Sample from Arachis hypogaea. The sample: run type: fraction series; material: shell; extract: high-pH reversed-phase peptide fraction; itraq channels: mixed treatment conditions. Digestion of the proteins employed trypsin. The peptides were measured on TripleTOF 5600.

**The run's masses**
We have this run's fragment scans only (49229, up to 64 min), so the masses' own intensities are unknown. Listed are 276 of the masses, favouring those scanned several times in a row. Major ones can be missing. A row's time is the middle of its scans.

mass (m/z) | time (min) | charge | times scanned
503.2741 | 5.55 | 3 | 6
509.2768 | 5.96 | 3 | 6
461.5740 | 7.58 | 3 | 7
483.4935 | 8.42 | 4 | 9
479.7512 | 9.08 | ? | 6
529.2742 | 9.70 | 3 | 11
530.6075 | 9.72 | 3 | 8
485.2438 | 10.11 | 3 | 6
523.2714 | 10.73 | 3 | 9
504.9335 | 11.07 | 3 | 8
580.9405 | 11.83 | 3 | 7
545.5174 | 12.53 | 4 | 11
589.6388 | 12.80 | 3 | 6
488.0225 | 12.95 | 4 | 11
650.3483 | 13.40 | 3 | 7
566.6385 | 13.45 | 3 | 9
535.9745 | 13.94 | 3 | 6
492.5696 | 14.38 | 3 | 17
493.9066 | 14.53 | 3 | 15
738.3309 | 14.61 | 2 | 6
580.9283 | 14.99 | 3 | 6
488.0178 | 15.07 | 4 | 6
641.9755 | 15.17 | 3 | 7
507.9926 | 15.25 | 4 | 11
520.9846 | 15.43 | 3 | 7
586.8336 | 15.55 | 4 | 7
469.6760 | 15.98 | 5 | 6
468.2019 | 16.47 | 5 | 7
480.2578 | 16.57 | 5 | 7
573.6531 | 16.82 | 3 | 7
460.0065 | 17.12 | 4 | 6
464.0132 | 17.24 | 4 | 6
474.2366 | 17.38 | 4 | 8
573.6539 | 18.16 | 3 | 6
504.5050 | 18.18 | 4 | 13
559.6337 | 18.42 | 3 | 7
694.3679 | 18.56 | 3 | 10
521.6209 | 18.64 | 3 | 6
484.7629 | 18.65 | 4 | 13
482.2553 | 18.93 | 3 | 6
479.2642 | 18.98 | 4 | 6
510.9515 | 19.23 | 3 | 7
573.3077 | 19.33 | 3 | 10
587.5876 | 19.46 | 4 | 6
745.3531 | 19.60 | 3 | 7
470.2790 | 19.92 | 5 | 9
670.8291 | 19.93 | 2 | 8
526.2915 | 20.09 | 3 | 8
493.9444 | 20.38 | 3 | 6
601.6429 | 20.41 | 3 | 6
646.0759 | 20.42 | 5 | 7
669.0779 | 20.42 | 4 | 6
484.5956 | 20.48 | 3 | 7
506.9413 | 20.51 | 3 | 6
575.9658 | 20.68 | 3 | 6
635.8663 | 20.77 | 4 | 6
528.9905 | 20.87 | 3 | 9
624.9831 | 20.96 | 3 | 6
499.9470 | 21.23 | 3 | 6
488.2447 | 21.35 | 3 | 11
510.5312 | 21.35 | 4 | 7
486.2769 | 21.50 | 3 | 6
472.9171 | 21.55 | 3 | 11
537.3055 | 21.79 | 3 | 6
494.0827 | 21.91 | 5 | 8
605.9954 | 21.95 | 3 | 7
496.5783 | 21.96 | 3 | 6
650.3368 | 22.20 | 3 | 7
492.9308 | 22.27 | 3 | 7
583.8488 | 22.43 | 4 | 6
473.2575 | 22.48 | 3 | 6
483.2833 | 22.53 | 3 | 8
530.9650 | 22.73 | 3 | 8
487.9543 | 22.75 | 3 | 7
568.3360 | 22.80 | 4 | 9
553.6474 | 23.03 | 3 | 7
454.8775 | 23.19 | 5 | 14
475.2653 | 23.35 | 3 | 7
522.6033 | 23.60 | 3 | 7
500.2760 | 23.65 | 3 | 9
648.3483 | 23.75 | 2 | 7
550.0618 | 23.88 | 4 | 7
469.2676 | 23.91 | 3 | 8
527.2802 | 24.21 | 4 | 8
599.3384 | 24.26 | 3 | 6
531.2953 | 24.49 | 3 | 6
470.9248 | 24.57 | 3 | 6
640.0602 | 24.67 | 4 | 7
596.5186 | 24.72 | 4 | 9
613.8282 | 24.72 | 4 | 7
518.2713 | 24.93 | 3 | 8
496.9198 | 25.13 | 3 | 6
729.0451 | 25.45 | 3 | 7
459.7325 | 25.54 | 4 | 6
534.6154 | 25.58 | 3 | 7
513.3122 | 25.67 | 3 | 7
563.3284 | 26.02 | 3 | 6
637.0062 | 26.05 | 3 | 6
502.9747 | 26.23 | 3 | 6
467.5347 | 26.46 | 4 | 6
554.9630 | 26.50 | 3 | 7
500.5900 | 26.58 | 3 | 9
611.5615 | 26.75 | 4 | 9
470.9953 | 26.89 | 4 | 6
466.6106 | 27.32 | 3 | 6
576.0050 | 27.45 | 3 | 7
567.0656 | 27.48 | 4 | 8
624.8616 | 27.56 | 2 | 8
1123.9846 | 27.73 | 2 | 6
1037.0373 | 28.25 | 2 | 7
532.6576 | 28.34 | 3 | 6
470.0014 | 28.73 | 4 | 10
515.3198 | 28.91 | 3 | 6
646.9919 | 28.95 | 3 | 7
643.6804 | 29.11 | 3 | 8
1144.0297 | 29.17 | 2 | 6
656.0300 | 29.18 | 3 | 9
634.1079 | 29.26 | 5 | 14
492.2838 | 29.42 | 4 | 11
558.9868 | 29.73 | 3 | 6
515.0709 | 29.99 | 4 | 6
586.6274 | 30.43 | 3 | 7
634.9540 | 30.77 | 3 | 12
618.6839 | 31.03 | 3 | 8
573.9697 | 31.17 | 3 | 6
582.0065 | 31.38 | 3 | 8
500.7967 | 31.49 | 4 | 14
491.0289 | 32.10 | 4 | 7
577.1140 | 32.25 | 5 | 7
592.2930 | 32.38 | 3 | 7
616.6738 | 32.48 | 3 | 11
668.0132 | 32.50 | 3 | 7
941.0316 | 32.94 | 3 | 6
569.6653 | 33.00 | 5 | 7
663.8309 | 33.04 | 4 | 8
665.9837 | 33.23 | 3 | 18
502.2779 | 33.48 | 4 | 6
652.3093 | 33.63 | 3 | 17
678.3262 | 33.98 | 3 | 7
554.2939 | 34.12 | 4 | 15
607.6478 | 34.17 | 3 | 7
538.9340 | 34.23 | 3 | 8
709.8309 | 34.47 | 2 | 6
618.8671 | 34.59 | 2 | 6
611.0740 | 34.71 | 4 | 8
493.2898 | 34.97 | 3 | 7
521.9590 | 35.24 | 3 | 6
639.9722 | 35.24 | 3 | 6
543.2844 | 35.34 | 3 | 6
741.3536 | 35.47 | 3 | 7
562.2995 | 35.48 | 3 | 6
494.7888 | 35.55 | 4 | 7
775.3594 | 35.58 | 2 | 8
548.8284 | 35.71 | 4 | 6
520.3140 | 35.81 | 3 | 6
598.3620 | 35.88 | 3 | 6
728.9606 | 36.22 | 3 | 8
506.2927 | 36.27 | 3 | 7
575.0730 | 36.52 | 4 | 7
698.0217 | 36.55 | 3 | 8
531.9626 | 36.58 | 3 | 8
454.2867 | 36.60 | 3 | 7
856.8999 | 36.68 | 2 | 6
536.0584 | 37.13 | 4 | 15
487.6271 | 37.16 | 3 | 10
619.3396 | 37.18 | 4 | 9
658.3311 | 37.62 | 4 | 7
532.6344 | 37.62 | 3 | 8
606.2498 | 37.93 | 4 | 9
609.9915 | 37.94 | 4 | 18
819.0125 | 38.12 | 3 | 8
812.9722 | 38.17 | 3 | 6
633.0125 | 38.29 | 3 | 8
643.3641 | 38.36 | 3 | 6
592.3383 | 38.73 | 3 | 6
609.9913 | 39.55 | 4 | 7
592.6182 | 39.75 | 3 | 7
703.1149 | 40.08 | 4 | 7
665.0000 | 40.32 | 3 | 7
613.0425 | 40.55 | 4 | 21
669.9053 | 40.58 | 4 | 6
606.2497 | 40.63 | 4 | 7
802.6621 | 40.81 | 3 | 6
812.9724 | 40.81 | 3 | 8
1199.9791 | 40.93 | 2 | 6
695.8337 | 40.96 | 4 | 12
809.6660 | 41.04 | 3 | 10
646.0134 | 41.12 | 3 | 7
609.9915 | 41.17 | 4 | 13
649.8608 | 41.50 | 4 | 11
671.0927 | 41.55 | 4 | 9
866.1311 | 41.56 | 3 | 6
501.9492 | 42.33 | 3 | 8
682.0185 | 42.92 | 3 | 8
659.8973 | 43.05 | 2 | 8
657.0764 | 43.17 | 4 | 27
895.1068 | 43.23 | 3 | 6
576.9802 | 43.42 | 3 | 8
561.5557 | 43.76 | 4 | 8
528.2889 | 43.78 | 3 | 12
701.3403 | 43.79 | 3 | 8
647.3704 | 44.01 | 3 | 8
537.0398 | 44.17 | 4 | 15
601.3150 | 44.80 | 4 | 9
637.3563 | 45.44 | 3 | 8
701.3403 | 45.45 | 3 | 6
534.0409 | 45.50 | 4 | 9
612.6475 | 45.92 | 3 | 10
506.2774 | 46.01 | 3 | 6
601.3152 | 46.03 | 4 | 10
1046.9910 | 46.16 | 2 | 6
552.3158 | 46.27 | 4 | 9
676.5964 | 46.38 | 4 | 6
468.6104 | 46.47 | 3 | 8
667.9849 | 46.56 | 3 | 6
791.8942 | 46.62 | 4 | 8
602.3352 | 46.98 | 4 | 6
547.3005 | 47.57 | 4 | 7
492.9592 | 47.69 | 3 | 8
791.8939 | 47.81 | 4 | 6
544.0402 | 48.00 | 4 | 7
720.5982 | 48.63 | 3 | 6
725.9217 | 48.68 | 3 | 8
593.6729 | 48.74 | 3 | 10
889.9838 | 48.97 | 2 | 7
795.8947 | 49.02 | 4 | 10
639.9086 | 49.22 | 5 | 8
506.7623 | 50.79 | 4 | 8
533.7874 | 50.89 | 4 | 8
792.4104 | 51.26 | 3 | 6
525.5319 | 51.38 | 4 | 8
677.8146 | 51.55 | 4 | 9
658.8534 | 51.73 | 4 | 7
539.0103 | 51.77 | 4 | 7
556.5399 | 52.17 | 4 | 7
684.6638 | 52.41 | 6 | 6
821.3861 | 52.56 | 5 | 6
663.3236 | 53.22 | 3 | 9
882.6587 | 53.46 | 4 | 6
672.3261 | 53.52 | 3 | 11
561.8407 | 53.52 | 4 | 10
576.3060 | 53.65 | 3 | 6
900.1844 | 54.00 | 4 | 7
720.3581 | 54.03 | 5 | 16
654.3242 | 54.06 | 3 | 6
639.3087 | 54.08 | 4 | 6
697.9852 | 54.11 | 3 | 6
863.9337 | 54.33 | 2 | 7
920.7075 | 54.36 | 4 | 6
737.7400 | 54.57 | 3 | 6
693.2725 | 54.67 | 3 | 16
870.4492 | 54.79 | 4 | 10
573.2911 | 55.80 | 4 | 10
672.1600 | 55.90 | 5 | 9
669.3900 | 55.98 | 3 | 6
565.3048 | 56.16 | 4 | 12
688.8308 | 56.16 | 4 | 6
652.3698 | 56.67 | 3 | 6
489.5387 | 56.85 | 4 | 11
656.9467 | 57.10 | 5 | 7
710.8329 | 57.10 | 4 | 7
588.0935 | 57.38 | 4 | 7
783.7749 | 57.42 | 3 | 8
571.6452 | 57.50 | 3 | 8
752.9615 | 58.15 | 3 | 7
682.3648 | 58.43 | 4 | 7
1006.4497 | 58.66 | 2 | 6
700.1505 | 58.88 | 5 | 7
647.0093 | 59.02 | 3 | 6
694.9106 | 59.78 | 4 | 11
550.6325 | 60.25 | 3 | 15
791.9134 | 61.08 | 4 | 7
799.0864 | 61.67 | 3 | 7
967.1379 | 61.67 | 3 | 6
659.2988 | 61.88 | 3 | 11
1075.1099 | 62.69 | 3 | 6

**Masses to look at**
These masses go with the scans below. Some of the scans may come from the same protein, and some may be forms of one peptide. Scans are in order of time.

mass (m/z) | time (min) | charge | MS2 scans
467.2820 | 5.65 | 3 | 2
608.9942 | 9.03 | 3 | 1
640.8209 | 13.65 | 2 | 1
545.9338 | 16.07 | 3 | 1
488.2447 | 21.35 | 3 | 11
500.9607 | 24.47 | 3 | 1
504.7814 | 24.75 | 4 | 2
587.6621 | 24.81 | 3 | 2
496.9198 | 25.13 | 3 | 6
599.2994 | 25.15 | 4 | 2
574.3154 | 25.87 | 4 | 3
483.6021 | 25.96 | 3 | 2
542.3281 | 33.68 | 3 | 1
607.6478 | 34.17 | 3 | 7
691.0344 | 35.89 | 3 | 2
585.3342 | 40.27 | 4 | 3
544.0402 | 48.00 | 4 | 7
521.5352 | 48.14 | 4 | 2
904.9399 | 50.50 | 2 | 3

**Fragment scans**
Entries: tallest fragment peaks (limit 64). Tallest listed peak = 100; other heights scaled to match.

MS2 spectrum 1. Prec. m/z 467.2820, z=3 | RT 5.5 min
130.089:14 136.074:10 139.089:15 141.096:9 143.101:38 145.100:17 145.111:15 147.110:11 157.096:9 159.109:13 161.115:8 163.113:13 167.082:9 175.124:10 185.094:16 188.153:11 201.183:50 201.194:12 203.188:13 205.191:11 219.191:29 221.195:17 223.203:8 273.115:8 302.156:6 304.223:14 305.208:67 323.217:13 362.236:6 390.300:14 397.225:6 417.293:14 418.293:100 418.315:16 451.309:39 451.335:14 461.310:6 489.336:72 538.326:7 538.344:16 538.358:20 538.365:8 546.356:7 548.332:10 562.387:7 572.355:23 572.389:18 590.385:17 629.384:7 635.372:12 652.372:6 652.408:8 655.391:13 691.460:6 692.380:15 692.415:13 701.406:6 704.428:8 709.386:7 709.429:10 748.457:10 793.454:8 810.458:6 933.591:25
Identified fragments: 451.309 is y1 +K(itraq8), 538.344 is y2 +S, 652.408 is y3 +N, 709.429 is y4 +G, 810.458 is y5 +T, 418.293 is b1 +(itraq8)-L, 489.336 is b2 +A, 590.385 is b3 +T, 748.457 is b5 +TG, 635.372 is y3-NH3, 692.380 is y4-NH3, 793.454 is y5-NH3, 397.225 is y5-NH3++, 572.355 is b3-H2O, 390.300 is a1, 562.387 is a3, 305.208 is whole tag
Interpretation: (itraq8)-LATTGNSK(itraq8)
ID confidence: 0.99
Source protein: Uncharacterized protein (Ahy_B05g074262, A0A444YYD4)

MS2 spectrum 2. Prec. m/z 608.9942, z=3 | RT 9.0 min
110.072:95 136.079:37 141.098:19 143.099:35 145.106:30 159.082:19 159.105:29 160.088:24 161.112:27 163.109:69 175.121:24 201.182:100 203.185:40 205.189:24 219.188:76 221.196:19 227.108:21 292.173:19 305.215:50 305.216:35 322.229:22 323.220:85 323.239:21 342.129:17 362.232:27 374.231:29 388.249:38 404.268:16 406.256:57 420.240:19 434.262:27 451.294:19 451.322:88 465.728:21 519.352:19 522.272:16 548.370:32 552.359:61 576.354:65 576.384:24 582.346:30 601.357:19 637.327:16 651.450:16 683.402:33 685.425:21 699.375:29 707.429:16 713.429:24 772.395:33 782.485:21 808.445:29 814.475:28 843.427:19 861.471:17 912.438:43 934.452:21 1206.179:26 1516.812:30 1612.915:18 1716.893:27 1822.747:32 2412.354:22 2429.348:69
Identified fragments: 451.322 is y1 +K(itraq8), 552.359 is y2 +T, 651.450 is y3 +V, 782.485 is y4 +M, 772.395 is b5, 843.427 is b6 +A, 465.728 is b7++ +S, 522.272 is b8++ +I, 637.327 is b10++ +MV, 912.438 is b7-H2O, 110.072 is Imm-H, 305.215 is whole tag
Interpretation: (itraq8)-SHGGEASIMVTK(itraq8)
ID confidence: 0.99
Source protein: mannose-1-phosphate guanylyltransferase (Ahy_A07g032032, A0A444YCY5)

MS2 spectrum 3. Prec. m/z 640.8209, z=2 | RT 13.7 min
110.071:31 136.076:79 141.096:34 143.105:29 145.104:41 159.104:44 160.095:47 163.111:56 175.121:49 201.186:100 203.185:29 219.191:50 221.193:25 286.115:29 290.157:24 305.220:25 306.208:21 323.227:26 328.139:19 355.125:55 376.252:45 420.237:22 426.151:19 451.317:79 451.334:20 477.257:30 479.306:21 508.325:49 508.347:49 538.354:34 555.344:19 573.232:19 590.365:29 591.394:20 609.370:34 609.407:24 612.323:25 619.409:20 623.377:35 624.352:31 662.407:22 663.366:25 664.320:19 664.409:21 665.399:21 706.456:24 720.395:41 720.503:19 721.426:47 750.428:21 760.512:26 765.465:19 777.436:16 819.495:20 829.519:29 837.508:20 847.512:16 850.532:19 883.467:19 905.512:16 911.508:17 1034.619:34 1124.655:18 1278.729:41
Identified fragments: no ion series assigned
Interpretation: no reliable match

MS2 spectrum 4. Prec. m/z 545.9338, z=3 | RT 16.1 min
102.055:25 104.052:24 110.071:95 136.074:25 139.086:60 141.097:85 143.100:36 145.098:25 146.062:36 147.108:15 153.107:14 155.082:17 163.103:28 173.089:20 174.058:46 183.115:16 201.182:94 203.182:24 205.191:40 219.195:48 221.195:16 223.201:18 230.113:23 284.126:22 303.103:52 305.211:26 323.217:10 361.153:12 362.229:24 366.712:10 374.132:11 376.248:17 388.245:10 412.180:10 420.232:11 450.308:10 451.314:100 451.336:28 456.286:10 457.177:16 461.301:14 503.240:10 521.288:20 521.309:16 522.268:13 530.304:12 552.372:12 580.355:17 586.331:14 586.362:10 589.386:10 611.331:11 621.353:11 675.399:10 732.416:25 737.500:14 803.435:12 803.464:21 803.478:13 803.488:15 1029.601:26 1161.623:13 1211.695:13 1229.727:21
Identified fragments: 451.314 is y1 +K(itraq8), 675.399 is y3 +SH, 732.416 is y4 +G, 366.712 is y4++, 803.464 is y5 +A, 1161.623 is y9, 174.058 is b1 +(ac)-M, 303.103 is b2 +E, 374.132 is b3 +A, 457.177 is b4-H2O, 146.062 is a1, 230.113 is internal TAG, 361.153 is internal TAGM, 102.055 is Imm-E, 104.052 is Imm-M, 110.071 is Imm-H, 305.211 is whole tag
Interpretation: (ac)-MEATAGMVAGSHK(itraq8)
ID confidence: 0.99
Source protein: Cellulose synthase (Ahy_A08g040868, A0A445C0U5)

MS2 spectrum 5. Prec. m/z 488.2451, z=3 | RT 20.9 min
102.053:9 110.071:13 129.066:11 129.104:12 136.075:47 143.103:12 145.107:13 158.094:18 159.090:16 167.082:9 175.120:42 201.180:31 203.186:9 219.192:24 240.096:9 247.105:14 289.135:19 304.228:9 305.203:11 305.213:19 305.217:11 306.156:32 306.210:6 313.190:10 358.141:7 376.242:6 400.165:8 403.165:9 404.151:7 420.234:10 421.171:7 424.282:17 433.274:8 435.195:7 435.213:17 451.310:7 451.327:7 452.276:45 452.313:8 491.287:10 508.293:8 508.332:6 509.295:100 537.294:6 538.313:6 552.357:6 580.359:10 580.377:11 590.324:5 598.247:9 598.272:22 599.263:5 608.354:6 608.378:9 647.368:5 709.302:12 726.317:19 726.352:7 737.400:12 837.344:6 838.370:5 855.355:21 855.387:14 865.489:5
Identified fragments: 175.120 is y1 +R, 306.156 is y2 +M, 435.195 is y3 +E, 598.272 is y4 +Y, 855.355 is y6 +QE, 452.276 is b1 +(itraq8)-F, 608.378 is b2 +R, 865.489 is b4 +QE, 158.094 is y1-NH3, 289.135 is y2-NH3, 709.302 is y5-H2O, 837.344 is y6-H2O, 424.282 is a1, 580.377 is a2, 421.171 is internal QEY, 102.053 is Imm-E, 136.075 is Imm-Y, 305.213 is whole tag
Interpretation: (itraq8)-FRQEYEMR
ID confidence: 0.99
Source protein: t-SNARE coiled-coil homology domain-containing protein (Ahy_A06g025882, A0A445CIZ1)

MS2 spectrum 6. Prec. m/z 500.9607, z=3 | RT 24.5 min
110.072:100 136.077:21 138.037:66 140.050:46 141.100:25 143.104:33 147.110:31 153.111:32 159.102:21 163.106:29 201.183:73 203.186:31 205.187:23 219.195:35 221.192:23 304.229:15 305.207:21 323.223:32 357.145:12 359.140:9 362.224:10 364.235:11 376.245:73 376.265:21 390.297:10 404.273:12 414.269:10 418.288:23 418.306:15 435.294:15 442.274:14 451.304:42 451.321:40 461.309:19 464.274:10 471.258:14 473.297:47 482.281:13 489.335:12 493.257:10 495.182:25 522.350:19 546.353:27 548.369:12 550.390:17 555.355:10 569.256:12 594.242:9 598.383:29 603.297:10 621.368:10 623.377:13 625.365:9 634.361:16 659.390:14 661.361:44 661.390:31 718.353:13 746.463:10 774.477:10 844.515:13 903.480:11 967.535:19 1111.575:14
Identified fragments: 451.321 is y1 +K(itraq8), 598.383 is y2 +F, 376.245 is b1 +(itraq8)-A, 489.335 is b2 +I, 546.353 is b3 +G, 661.390 is b4 +D, 774.477 is b5 +I, 903.480 is b6 +E, 746.463 is a5, 305.207 is whole tag
Interpretation: (itraq8)-AIGDIEFK(itraq8)
ID confidence: 0.99
Source protein: protein-serine/threonine phosphatase (DS421_19g636260, A0A6B9V2J6)

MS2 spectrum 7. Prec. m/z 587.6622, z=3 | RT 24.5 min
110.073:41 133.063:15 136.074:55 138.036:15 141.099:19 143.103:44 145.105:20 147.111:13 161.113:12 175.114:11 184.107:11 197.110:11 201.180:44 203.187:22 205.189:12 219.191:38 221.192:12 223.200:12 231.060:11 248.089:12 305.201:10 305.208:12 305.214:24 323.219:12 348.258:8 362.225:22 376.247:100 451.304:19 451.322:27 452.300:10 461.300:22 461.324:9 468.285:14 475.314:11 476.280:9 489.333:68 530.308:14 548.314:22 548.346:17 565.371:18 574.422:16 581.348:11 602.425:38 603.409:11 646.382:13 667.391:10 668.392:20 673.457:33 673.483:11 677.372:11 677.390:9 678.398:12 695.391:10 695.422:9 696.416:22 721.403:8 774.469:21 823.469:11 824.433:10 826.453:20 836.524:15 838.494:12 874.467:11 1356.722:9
Identified fragments: 451.322 is y1 +K(itraq8), 565.371 is y2 +N, 696.416 is y3 +M, 824.433 is y4 +Q, 376.247 is b1 +(itraq8)-A, 489.333 is b2 +L, 602.425 is b3 +I, 673.457 is b4 +A, 836.524 is b5 +Y, 548.346 is y2-NH3, 678.398 is y3-H2O, 348.258 is a1, 461.324 is a2, 574.422 is a3, 136.074 is Imm-Y, 305.214 is whole tag
Interpretation: (itraq8)-ALIAYTQMNK(itraq8)
ID confidence: 0.99
Source protein: Ubiquitin-fold modifier-conjugating enzyme 1 (Ahy_A07g033334, A0A445C905)

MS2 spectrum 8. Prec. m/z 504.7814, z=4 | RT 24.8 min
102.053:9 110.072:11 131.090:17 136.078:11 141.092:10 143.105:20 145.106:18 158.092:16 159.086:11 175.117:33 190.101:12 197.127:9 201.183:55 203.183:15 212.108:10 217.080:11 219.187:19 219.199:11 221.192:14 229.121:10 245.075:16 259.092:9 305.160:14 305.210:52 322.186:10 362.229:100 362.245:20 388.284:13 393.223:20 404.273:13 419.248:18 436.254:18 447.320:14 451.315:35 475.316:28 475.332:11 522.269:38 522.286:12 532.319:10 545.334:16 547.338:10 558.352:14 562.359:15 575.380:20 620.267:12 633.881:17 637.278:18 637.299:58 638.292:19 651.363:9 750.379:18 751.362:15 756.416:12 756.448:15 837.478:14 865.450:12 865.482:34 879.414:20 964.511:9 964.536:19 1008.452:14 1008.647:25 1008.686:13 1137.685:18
Identified fragments: 175.117 is y1 +R, 322.186 is y2 +F, 393.223 is y3 +A, 522.269 is y4 +E, 637.299 is y5 +D, 750.379 is y6 +I, 879.414 is y7 +E, 1008.452 is y8 +E, 362.229 is b1 +(itraq8)-G, 475.316 is b2 +L, 1008.647 is b4 +TK(itraq8), 1137.685 is b5 +E, 633.881 is b6++ +E, 158.092 is y1-NH3, 305.160 is y2-NH3, 620.267 is y5-NH3, 558.352 is b3-H2O, 447.320 is a2, 102.053 is Imm-E, 305.210 is whole tag, 638.292 is y5 iso1
Interpretation: (itraq8)-GLTK(itraq8)EEIDEAFR
ID confidence: 0.99
Source protein: Peroxisomal membrane protein PEX14 (Ahy_A01g001958, A0A445EPS2)

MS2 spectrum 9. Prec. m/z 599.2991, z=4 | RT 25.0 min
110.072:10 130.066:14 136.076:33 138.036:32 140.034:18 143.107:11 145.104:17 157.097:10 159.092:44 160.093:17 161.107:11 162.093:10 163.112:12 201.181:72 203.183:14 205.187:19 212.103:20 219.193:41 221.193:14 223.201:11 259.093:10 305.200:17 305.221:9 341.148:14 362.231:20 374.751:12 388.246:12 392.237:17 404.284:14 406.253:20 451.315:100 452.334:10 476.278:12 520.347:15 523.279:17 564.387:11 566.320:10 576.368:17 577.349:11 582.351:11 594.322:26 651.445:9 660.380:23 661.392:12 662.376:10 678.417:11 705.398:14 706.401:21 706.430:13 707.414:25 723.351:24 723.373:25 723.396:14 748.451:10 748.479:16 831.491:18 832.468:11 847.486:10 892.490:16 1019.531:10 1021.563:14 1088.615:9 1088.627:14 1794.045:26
Identified fragments: 451.315 is y1 +K(itraq8), 564.387 is y2 +I, 651.445 is y3 +S, 748.479 is y4 +P, 374.751 is y4++, 1088.627 is y7 +PNE, 392.237 is b1 +(itraq8)-S, 523.279 is b2 +M, 594.322 is b3 +A, 723.373 is b4 +E, 660.380 is y9-NH3++, 566.320 is a3, 341.148 is internal PNE, 136.076 is Imm-Y
Interpretation: (itraq8)-SMAEYGDFTPNEPSIK(itraq8)
ID confidence: 0.99
Source protein: Spermidine hydroxycinnamoyl transferase (Ahy_B05g074902, A0A444Z027)

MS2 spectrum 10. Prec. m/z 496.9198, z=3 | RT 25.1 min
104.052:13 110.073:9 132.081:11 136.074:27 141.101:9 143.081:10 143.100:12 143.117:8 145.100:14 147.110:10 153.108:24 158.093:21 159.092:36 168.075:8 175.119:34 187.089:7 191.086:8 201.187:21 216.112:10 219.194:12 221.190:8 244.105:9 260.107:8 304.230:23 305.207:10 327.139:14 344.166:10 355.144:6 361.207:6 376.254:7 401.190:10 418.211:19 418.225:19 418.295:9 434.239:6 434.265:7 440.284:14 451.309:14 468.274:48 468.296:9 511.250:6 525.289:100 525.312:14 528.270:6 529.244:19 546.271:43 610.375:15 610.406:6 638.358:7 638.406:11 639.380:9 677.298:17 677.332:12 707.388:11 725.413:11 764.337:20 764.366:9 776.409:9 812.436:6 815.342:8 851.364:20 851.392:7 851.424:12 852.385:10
Identified fragments: 175.119 is y1 +R, 361.207 is y2 +W, 418.225 is y3 +G, 546.271 is y4 +Q, 677.332 is y5 +M, 764.337 is y6 +S, 851.392 is y7 +S, 511.250 is y9++ +GL, 468.274 is b1 +(itraq8)-Y, 525.289 is b2 +G, 638.358 is b3 +L, 725.413 is b4 +S, 812.436 is b5 +S, 158.093 is y1-NH3, 344.166 is y2-NH3, 401.190 is y3-NH3, 528.270 is y4-H2O, 529.244 is y4-NH3, 707.388 is b4-H2O, 440.284 is a1, 610.375 is a3, 216.112 is internal GW-CO, 244.105 is internal GW, 260.107 is internal MQ, 104.052 is Imm-M, 136.074 is Imm-Y, 159.092 is Imm-W
Interpretation: (itraq8)-YGLSSMQGWR
ID confidence: 0.99
Source protein: protein-serine/threonine phosphatase (DS421_19g636260, A0A6B9V2J6)

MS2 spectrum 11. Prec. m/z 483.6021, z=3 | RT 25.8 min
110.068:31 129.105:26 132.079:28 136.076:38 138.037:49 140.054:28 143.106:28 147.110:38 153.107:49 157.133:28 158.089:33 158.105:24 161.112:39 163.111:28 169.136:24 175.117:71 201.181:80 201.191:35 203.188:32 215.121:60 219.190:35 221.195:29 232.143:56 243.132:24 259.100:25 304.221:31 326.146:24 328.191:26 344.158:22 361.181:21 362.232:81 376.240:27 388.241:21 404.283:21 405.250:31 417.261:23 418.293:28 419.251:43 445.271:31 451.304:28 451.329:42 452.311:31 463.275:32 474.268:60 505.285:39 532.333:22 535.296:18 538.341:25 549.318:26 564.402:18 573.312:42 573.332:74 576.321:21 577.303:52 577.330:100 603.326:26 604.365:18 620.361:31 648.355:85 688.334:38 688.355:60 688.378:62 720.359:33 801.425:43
Identified fragments: 175.117 is y1 +R, 232.143 is y2 +G, 361.181 is y3 +E, 474.268 is y4 +L, 573.332 is y5 +V, 688.355 is y6 +D, 801.425 is y7 +L, 362.232 is b1 +(itraq8)-G, 463.275 is b2 +T, 577.330 is b3 +N, 648.355 is b4 +A, 158.089 is y1-NH3, 215.121 is y2-NH3, 344.158 is y3-NH3, 535.296 is y10-H2O++, 445.271 is b2-H2O, 549.318 is a3, 620.361 is a4
Interpretation: (itraq8)-GTNALDVLEGR
ID confidence: 0.99
Source protein: Dynamin-related protein 1E (Ahy_B09g095529, A0A444XEG6)

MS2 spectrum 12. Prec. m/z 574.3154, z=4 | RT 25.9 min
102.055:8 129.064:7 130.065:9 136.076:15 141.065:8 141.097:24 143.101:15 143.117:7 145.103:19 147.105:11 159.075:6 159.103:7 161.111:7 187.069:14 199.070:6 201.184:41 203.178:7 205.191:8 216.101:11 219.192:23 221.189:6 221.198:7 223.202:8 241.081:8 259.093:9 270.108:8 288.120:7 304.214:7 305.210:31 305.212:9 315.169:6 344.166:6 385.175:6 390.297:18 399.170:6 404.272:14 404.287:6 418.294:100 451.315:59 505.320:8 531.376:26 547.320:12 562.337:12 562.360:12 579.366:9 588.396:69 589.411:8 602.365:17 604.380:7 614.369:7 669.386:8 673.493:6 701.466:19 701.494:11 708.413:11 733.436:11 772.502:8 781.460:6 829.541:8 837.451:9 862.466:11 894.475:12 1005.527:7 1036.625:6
Identified fragments: 451.315 is y1 +K(itraq8), 579.366 is y2 +Q, 708.413 is y3 +E, 837.451 is y4 +E, 894.475 is y5 +G, 418.294 is b1 +(itraq8)-L, 531.376 is b2 +I, 588.396 is b3 +G, 701.494 is b4 +L, 772.502 is b5 +A, 829.541 is b6 +G, 562.337 is y2-NH3, 390.297 is a1, 673.493 is a4, 129.064 is internal AG, 159.075 is internal GE-CO, 187.069 is internal GE, 241.081 is internal EE-H2O, 259.093 is internal EE, 270.108 is internal GET-H2O, 288.120 is internal GET, 102.055 is Imm-E, 305.210 is whole tag
Interpretation: (itraq8)-LIGLAGETNVQGEEQK(itraq8)
ID confidence: 0.90
Next best: (itraq8)-LLGLAGETNVQGEEQK(itraq8) 0.05
The sequence fits with Ile and with Leu.
Source protein: Fructose-1,6-bisphosphatase, cytosolic (Ahy_A05g021850, A0A444YX51)

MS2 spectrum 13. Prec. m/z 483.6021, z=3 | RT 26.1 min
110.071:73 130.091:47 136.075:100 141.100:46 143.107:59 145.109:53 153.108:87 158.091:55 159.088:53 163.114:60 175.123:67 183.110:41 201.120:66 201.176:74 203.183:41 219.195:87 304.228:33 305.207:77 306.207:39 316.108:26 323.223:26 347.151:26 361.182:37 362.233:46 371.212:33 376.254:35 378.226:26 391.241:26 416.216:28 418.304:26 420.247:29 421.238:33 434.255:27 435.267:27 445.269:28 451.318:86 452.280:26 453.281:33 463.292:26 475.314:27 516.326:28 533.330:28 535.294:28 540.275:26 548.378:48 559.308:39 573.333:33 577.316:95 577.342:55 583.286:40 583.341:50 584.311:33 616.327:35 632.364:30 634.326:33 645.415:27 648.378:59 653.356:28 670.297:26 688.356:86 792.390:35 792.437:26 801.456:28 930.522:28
Same precursor as scan 11 and at about the same time. Recurring here: that scan's b1, y1, y3, y5 and y6.
Identified fragments: 175.123 is y1 +R, 361.182 is y3 +EG, 573.333 is y5 +VL, 688.356 is y6 +D, 801.456 is y7 +L, 362.233 is b1 +(itraq8)-G, 463.292 is b2 +T, 577.316 is b3 +N, 648.378 is b4 +A, 158.091 is y1-NH3, 535.294 is y10-H2O++, 445.269 is b2-H2O, 559.308 is b3-H2O, 305.207 is whole tag
Interpretation: (itraq8)-GTNALDVLEGR
ID confidence: 0.99
Source protein: Dynamin-related protein 1E (Ahy_B09g095529, A0A444XEG6)

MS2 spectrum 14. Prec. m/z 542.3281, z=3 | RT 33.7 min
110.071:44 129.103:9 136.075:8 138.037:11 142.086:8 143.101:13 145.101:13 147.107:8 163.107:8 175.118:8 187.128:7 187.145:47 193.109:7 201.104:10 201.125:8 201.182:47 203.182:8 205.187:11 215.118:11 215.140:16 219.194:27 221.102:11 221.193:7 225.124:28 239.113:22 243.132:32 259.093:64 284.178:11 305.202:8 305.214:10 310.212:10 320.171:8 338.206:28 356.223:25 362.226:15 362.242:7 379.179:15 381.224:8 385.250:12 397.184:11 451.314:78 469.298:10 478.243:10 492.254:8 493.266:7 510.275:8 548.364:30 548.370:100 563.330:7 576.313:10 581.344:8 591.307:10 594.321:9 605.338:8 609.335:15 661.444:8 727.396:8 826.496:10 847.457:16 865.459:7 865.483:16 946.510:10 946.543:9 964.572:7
Identified fragments: 451.314 is y1 +K(itraq8), 548.370 is y2 +P, 661.444 is y3 +I, 142.086 is b1 +(ac)-V, 243.132 is b2 +T, 356.223 is b3 +I, 469.298 is b4 +L, 865.483 is b8, 225.124 is b2-H2O, 338.206 is b3-H2O, 847.457 is b8-H2O, 946.543 is b9-H2O, 215.140 is a2, 310.212 is internal VIP, 397.184 is internal GTHT, 110.071 is Imm-H, 305.214 is whole tag
Interpretation: (ac)-VTILGTHTVIPK(itraq8)
ID confidence: 0.99
Source protein: Spermidine hydroxycinnamoyl transferase (Ahy_B05g074902, A0A444Z027)

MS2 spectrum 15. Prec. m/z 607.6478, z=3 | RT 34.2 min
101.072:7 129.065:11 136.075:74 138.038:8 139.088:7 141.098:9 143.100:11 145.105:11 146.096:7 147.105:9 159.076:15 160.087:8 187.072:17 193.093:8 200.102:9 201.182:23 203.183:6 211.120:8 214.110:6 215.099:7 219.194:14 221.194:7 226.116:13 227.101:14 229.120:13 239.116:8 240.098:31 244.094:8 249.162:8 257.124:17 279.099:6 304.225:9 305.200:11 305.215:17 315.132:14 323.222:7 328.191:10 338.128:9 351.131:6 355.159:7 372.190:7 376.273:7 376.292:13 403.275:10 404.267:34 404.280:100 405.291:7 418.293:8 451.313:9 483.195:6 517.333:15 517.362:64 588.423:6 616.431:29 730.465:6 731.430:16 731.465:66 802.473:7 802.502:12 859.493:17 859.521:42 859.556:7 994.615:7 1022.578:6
Identified fragments: 372.190 is y3 +QQP, 404.280 is b1 +(itraq8)-V, 517.362 is b2 +L, 616.431 is b3 +V, 731.465 is b4 +D, 802.502 is b5 +A, 859.521 is b6 +G, 1022.578 is b7 +Y, 226.116 is y2-H2O, 227.101 is y2-NH3, 355.159 is y3-NH3, 376.292 is a1, 588.423 is a3, 129.065 is internal AG, 159.076 is internal DA-CO, 187.072 is internal DA, 200.102 is internal AQ, 215.099 is internal VD, 229.120 is internal ID, 244.094 is internal DAG, 257.124 is internal QQ, 315.132 is internal DAQ, 328.191 is internal LVD, 101.072 is Imm-Q, 136.075 is Imm-Y, 305.215 is whole tag
Interpretation: (itraq8)-VLVDAGYIDAQQQP
ID confidence: 0.99
Source protein: GDP-mannose 4,6-dehydratase (Ahy_Scaffold1g106663, A0A444WR57)

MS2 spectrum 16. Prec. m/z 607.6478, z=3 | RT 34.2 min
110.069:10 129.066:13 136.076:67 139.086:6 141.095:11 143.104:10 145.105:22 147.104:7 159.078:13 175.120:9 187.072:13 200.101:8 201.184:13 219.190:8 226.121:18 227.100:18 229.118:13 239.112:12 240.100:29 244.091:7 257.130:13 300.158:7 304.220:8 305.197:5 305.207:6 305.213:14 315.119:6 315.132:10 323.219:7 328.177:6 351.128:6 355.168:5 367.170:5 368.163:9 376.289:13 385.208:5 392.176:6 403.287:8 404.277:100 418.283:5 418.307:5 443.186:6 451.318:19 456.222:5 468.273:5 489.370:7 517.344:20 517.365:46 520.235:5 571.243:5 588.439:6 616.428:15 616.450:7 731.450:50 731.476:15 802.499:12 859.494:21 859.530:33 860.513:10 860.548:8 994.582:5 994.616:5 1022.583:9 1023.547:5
Same precursor as scan 15 and at about the same time. The peaks in common include that scan's b1, b2, b3, b4, b5, b6 and b7.
Identified fragments: 404.277 is b1 +(itraq8)-V, 517.365 is b2 +L, 616.428 is b3 +V, 731.450 is b4 +D, 802.499 is b5 +A, 859.530 is b6 +G, 1022.583 is b7 +Y, 226.121 is y2-H2O, 227.100 is y2-NH3, 355.168 is y3-NH3, 376.289 is a1, 489.370 is a2, 588.439 is a3, 994.582 is a7, 129.066 is internal AG, 159.078 is internal DA-CO, 187.072 is internal DA, 200.101 is internal AQ, 229.118 is internal ID, 244.091 is internal DAG, 300.158 is internal IDA, 315.132 is internal DAQ, 392.176 is internal YID, 443.186 is internal DAQQ, 456.222 is internal AQQQ, 136.076 is Imm-Y, 305.213 is whole tag
Interpretation: (itraq8)-VLVDAGYIDAQQQP
ID confidence: 0.99
Source protein: GDP-mannose 4,6-dehydratase (Ahy_Scaffold1g106663, A0A444WR57)

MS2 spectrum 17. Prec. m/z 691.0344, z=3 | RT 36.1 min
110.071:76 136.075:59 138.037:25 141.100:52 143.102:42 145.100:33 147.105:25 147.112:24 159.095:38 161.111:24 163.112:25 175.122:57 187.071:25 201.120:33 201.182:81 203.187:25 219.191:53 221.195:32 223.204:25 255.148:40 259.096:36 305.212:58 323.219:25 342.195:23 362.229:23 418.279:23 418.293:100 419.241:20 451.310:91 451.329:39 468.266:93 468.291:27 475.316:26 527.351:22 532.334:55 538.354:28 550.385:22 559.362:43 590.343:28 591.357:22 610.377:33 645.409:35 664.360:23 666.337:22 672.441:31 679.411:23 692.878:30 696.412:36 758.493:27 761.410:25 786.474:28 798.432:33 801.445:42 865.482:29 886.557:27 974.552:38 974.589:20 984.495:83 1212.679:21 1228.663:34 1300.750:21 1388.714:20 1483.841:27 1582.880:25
Identified fragments: 672.441 is y6, 786.474 is y7 +N, 974.552 is y9 +ST, 1388.714 is y13, 418.293 is b1 +(itraq8)-I, 798.432 is b4 +HQD, 984.495 is b6 +AD, 527.351 is a2, 110.071 is Imm-H, 305.212 is whole tag
Interpretation: (itraq8)-IHQDADISTNLASLLR
ID confidence: 0.99
Source protein: Deoxyuridine 5'-triphosphate nucleotidohydrolase (Ahy_A07g032370, A0A445C6R4)

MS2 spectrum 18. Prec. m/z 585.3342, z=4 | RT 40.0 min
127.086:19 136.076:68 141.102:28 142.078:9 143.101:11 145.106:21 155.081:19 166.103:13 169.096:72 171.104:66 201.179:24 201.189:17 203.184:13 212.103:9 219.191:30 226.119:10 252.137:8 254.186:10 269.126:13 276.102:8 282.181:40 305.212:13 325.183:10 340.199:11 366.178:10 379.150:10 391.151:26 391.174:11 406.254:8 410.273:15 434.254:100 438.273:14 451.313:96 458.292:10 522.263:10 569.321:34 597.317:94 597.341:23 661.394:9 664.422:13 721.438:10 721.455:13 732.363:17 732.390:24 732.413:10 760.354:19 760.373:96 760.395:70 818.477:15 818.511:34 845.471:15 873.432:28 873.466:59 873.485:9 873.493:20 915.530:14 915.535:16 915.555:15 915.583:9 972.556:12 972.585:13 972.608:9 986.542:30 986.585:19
Identified fragments: 451.313 is y1 +K(itraq8), 664.422 is y4 +GGV, 721.455 is y5 +G, 818.511 is y6 +P, 915.555 is y7 +P, 458.292 is y7++, 972.585 is y8 +G, 434.254 is b1 +(itraq8)-E, 597.317 is b2 +Y, 760.373 is b3 +Y, 873.466 is b4 +I, 986.542 is b5 +L, 406.254 is a1, 569.321 is a2, 732.390 is a3, 845.471 is a4, 127.086 is internal GP-CO, 141.102 is internal PA-CO, 155.081 is internal GP, 169.096 is internal PA, 212.103 is internal PGG, 252.137 is internal GPP, 269.126 is internal PGGG, 282.181 is internal LPA, 366.178 is internal PPGGG, 438.273 is internal PAIVG, 136.076 is Imm-Y, 305.212 is whole tag
Interpretation: (itraq8)-EYYILPAIVGPPGGGVK(itraq8)
ID confidence: 0.99
Source protein: Uncharacterized protein (Ahy_B05g074262, A0A444YYD4)

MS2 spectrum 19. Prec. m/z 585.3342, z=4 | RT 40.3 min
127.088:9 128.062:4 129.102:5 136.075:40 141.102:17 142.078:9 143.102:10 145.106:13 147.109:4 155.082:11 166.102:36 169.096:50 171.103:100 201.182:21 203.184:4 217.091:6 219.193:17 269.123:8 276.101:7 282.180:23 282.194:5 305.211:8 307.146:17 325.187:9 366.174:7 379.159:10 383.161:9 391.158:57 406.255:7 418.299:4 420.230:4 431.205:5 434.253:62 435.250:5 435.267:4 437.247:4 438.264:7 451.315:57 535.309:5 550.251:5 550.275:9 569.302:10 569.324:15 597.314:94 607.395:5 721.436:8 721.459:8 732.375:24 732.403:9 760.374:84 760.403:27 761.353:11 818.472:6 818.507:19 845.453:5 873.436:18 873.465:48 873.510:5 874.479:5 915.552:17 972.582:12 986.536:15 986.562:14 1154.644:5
Same precursor as scan 18 and at about the same time. Shared peaks include that scan's b3, b4, b5, y1, y5, y6, y7 and y8.
Identified fragments: 451.315 is y1 +K(itraq8), 607.395 is y3 +GV, 721.459 is y5 +GG, 818.507 is y6 +P, 915.552 is y7 +P, 972.582 is y8 +G, 434.253 is b1 +(itraq8)-E, 597.314 is b2 +Y, 760.374 is b3 +Y, 873.465 is b4 +I, 986.562 is b5 +L, 1154.644 is b7 +PA, 406.255 is a1, 569.324 is a2, 732.375 is a3, 127.088 is internal GP-CO, 141.102 is internal PA-CO, 155.082 is internal GP, 169.096 is internal PA, 269.123 is internal PGGG, 282.180 is internal LPA, 366.174 is internal PPGGG, 438.264 is internal PAIVG, 136.075 is Imm-Y, 305.211 is whole tag, 435.250 is b1 iso1, 874.479 is b4 iso1
Interpretation: (itraq8)-EYYILPAIVGPPGGGVK(itraq8)
ID confidence: 0.99
Source protein: Uncharacterized protein (Ahy_B05g074262, A0A444YYD4)

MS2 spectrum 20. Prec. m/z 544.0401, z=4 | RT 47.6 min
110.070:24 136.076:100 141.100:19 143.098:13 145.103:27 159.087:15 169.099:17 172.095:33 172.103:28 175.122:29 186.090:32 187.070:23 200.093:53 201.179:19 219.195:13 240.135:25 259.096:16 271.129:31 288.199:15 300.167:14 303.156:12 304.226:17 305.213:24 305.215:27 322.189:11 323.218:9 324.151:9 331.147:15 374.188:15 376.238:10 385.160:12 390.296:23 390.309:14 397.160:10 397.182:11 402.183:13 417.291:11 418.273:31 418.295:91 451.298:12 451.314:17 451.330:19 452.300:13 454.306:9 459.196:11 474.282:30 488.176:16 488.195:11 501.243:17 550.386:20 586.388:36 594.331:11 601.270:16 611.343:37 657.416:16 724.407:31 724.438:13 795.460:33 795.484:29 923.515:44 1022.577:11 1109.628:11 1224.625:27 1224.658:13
Identified fragments: 175.122 is y1 +R, 288.199 is y2 +I, 474.282 is y3 +W, 611.343 is y4 +H, 724.438 is y5 +L, 795.460 is y6 +A, 923.515 is y7 +Q, 1022.577 is y8 +V, 1109.628 is y9 +S, 1224.658 is y10 +D, 418.295 is b1 +(itraq8)-L, 586.388 is b3 +PA, 657.416 is b4 +A, 594.331 is y4-NH3, 390.296 is a1, 240.135 is internal PAA, 322.189 is internal ALH, 110.070 is Imm-H, 136.076 is Imm-Y, 305.213 is whole tag
Interpretation: (itraq8)-LPAAYEDSVQALHWIR
ID confidence: 0.99
Source protein: Alpha/beta hydrolase fold-3 domain-containing protein (Ahy_B09g100189, A0A444XW04)

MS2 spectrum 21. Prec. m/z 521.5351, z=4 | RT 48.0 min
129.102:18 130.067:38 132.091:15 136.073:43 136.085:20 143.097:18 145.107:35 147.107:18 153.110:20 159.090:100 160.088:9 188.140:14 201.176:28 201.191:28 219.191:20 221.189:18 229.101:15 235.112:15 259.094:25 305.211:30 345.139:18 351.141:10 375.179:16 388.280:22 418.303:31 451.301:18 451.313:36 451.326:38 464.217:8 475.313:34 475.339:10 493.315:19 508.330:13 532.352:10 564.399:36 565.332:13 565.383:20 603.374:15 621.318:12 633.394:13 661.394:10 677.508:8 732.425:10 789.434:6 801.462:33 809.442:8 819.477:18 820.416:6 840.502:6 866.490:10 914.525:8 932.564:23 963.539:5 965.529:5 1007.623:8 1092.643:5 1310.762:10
Identified fragments: 451.313 is y1 +K(itraq8), 508.330 is y2 +G, 565.383 is y3 +G, 809.442 is y5 +DE, 866.490 is y6 +G, 965.529 is y7 +V, 418.303 is b1 +(itraq8)-L, 475.313 is b2 +G, 661.394 is b3 +W, 732.425 is b4 +A, 819.477 is b5 +S, 932.564 is b6 +L, 801.462 is b5-H2O, 914.525 is b6-H2O, 633.394 is a3, 159.090 is Imm-W, 305.211 is whole tag
Interpretation: (itraq8)-LGWASLWVGDEGGK(itraq8)
ID confidence: 0.99
Source protein: Outer envelope pore protein 37, chloroplastic (Ahy_A01g000592, A0A445EKL3)

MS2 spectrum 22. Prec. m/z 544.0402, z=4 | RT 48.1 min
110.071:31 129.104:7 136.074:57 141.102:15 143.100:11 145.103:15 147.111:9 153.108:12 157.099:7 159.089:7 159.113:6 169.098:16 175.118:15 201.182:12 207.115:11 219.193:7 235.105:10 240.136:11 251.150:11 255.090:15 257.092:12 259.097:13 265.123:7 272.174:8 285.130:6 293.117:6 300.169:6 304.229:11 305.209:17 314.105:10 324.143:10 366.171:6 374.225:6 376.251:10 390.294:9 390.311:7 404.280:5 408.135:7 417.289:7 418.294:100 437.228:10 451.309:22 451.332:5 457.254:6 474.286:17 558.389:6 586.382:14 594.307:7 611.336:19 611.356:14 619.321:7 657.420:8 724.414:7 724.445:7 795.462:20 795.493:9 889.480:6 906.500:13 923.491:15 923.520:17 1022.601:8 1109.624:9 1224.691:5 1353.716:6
Same precursor as scan 20. Shared peaks include that scan's b3, b4, y1, y3, y4, y6, y7 and y9.
Identified fragments: 175.118 is y1 +R, 474.286 is y3 +WI, 611.336 is y4 +H, 724.414 is y5 +L, 795.462 is y6 +A, 923.520 is y7 +Q, 1022.601 is y8 +V, 1109.624 is y9 +S, 1224.691 is y10 +D, 1353.716 is y11 +E, 418.294 is b1 +(itraq8)-L, 586.382 is b3 +PA, 657.420 is b4 +A, 457.254 is y3-NH3, 594.307 is y4-NH3, 906.500 is y7-NH3, 390.294 is a1, 558.389 is a3, 141.102 is internal PA-CO, 169.098 is internal PA, 207.115 is internal AY-CO, 235.105 is internal AY, 240.136 is internal PAA, 251.150 is internal LH, 265.123 is internal YE-CO, 272.174 is internal WI-CO, 293.117 is internal YE, 300.169 is internal WI, 324.143 is internal HW, 408.135 is internal YED, 437.228 is internal LHW, 110.071 is Imm-H, 136.074 is Imm-Y, 159.089 is Imm-W, 305.209 is whole tag
Interpretation: (itraq8)-LPAAYEDSVQALHWIR
ID confidence: 0.99
Source protein: Alpha/beta hydrolase fold-3 domain-containing protein (Ahy_B09g100189, A0A444XW04)

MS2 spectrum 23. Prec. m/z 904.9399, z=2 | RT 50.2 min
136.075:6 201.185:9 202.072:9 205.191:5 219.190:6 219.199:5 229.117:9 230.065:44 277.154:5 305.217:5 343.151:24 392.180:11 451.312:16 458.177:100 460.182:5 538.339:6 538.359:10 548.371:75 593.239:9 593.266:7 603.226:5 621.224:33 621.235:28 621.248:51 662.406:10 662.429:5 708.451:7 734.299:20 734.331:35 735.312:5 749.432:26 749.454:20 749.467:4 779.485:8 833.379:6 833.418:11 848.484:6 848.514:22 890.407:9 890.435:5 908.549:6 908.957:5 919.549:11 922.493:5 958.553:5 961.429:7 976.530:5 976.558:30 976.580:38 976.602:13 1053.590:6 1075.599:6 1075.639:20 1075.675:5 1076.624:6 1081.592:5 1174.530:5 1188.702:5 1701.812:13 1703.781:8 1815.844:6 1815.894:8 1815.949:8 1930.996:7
Identified fragments: no ion series assigned
Interpretation: none found

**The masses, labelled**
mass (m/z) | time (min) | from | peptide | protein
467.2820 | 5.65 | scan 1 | (itraq8)-LATTGNSK(itraq8) | Uncharacterized protein (A0A444YYD4)
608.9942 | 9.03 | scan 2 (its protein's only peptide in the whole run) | (itraq8)-SHGGEASIMVTK(itraq8) | mannose-1-phosphate guanylyltransferase (A0A444YCY5) (rests on one peptide)
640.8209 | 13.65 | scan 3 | unassigned | -
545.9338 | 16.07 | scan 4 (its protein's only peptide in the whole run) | (ac)-MEATAGMVAGSHK(itraq8) | Cellulose synthase (A0A445C0U5) (rests on one peptide)
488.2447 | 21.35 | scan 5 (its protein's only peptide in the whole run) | (itraq8)-FRQEYEMR | t-SNARE coiled-coil homology domain-containing protein (A0A445CIZ1) (rests on one peptide)
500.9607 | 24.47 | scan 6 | (itraq8)-AIGDIEFK(itraq8) | protein-serine/threonine phosphatase (A0A6B9V2J6)
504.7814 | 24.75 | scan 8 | (itraq8)-GLTK(itraq8)EEIDEAFR | Peroxisomal membrane protein PEX14 (A0A445EPS2)
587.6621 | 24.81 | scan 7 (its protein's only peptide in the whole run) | (itraq8)-ALIAYTQMNK(itraq8) | Ubiquitin-fold modifier-conjugating enzyme 1 (A0A445C905) (rests on one peptide)
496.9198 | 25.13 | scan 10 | (itraq8)-YGLSSMQGWR | protein-serine/threonine phosphatase (A0A6B9V2J6)
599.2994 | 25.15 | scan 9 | (itraq8)-SMAEYGDFTPNEPSIK(itraq8) | Spermidine hydroxycinnamoyl transferase (A0A444Z027)
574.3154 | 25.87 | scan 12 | (itraq8)-LIGLAGETNVQGEEQK(itraq8) | Fructose-1,6-bisphosphatase, cytosolic (A0A444YX51)
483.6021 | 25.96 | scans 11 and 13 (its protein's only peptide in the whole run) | (itraq8)-GTNALDVLEGR | Dynamin-related protein 1E (A0A444XEG6) (rests on one peptide)
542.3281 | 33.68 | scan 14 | (ac)-VTILGTHTVIPK(itraq8) | Spermidine hydroxycinnamoyl transferase (A0A444Z027)
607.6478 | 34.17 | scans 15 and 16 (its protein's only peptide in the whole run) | (itraq8)-VLVDAGYIDAQQQP | GDP-mannose 4,6-dehydratase (A0A444WR57) (rests on one peptide)
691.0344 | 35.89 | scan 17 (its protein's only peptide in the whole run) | (itraq8)-IHQDADISTNLASLLR | Deoxyuridine 5'-triphosphate nucleotidohydrolase (A0A445C6R4) (rests on one peptide)
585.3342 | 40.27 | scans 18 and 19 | (itraq8)-EYYILPAIVGPPGGGVK(itraq8) | Uncharacterized protein (A0A444YYD4)
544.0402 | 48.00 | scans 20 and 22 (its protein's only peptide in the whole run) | (itraq8)-LPAAYEDSVQALHWIR | Alpha/beta hydrolase fold-3 domain-containing protein (A0A444XW04) (rests on one peptide)
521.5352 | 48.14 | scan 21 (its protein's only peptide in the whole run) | (itraq8)-LGWASLWVGDEGGK(itraq8) | Outer envelope pore protein 37, chloroplastic (A0A445EKL3) (rests on one peptide)
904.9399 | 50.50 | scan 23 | unassigned | -

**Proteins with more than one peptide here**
- Scans 1, 18 and 19: 2 peptides of Uncharacterized protein (Ahy_B05g074262, A0A444YYD4). These scans cover residues 35-59 of its 359 residues.
- Scans 6 and 10: 2 peptides of protein-serine/threonine phosphatase (DS421_19g636260, A0A6B9V2J6). These scans cover residues 24-33 and 230-237 of its 361 residues.
- Scans 9 and 14: 2 peptides of Spermidine hydroxycinnamoyl transferase (Ahy_B05g074902, A0A444Z027). These scans cover residues 2-13 and 110-125 of its 482 residues.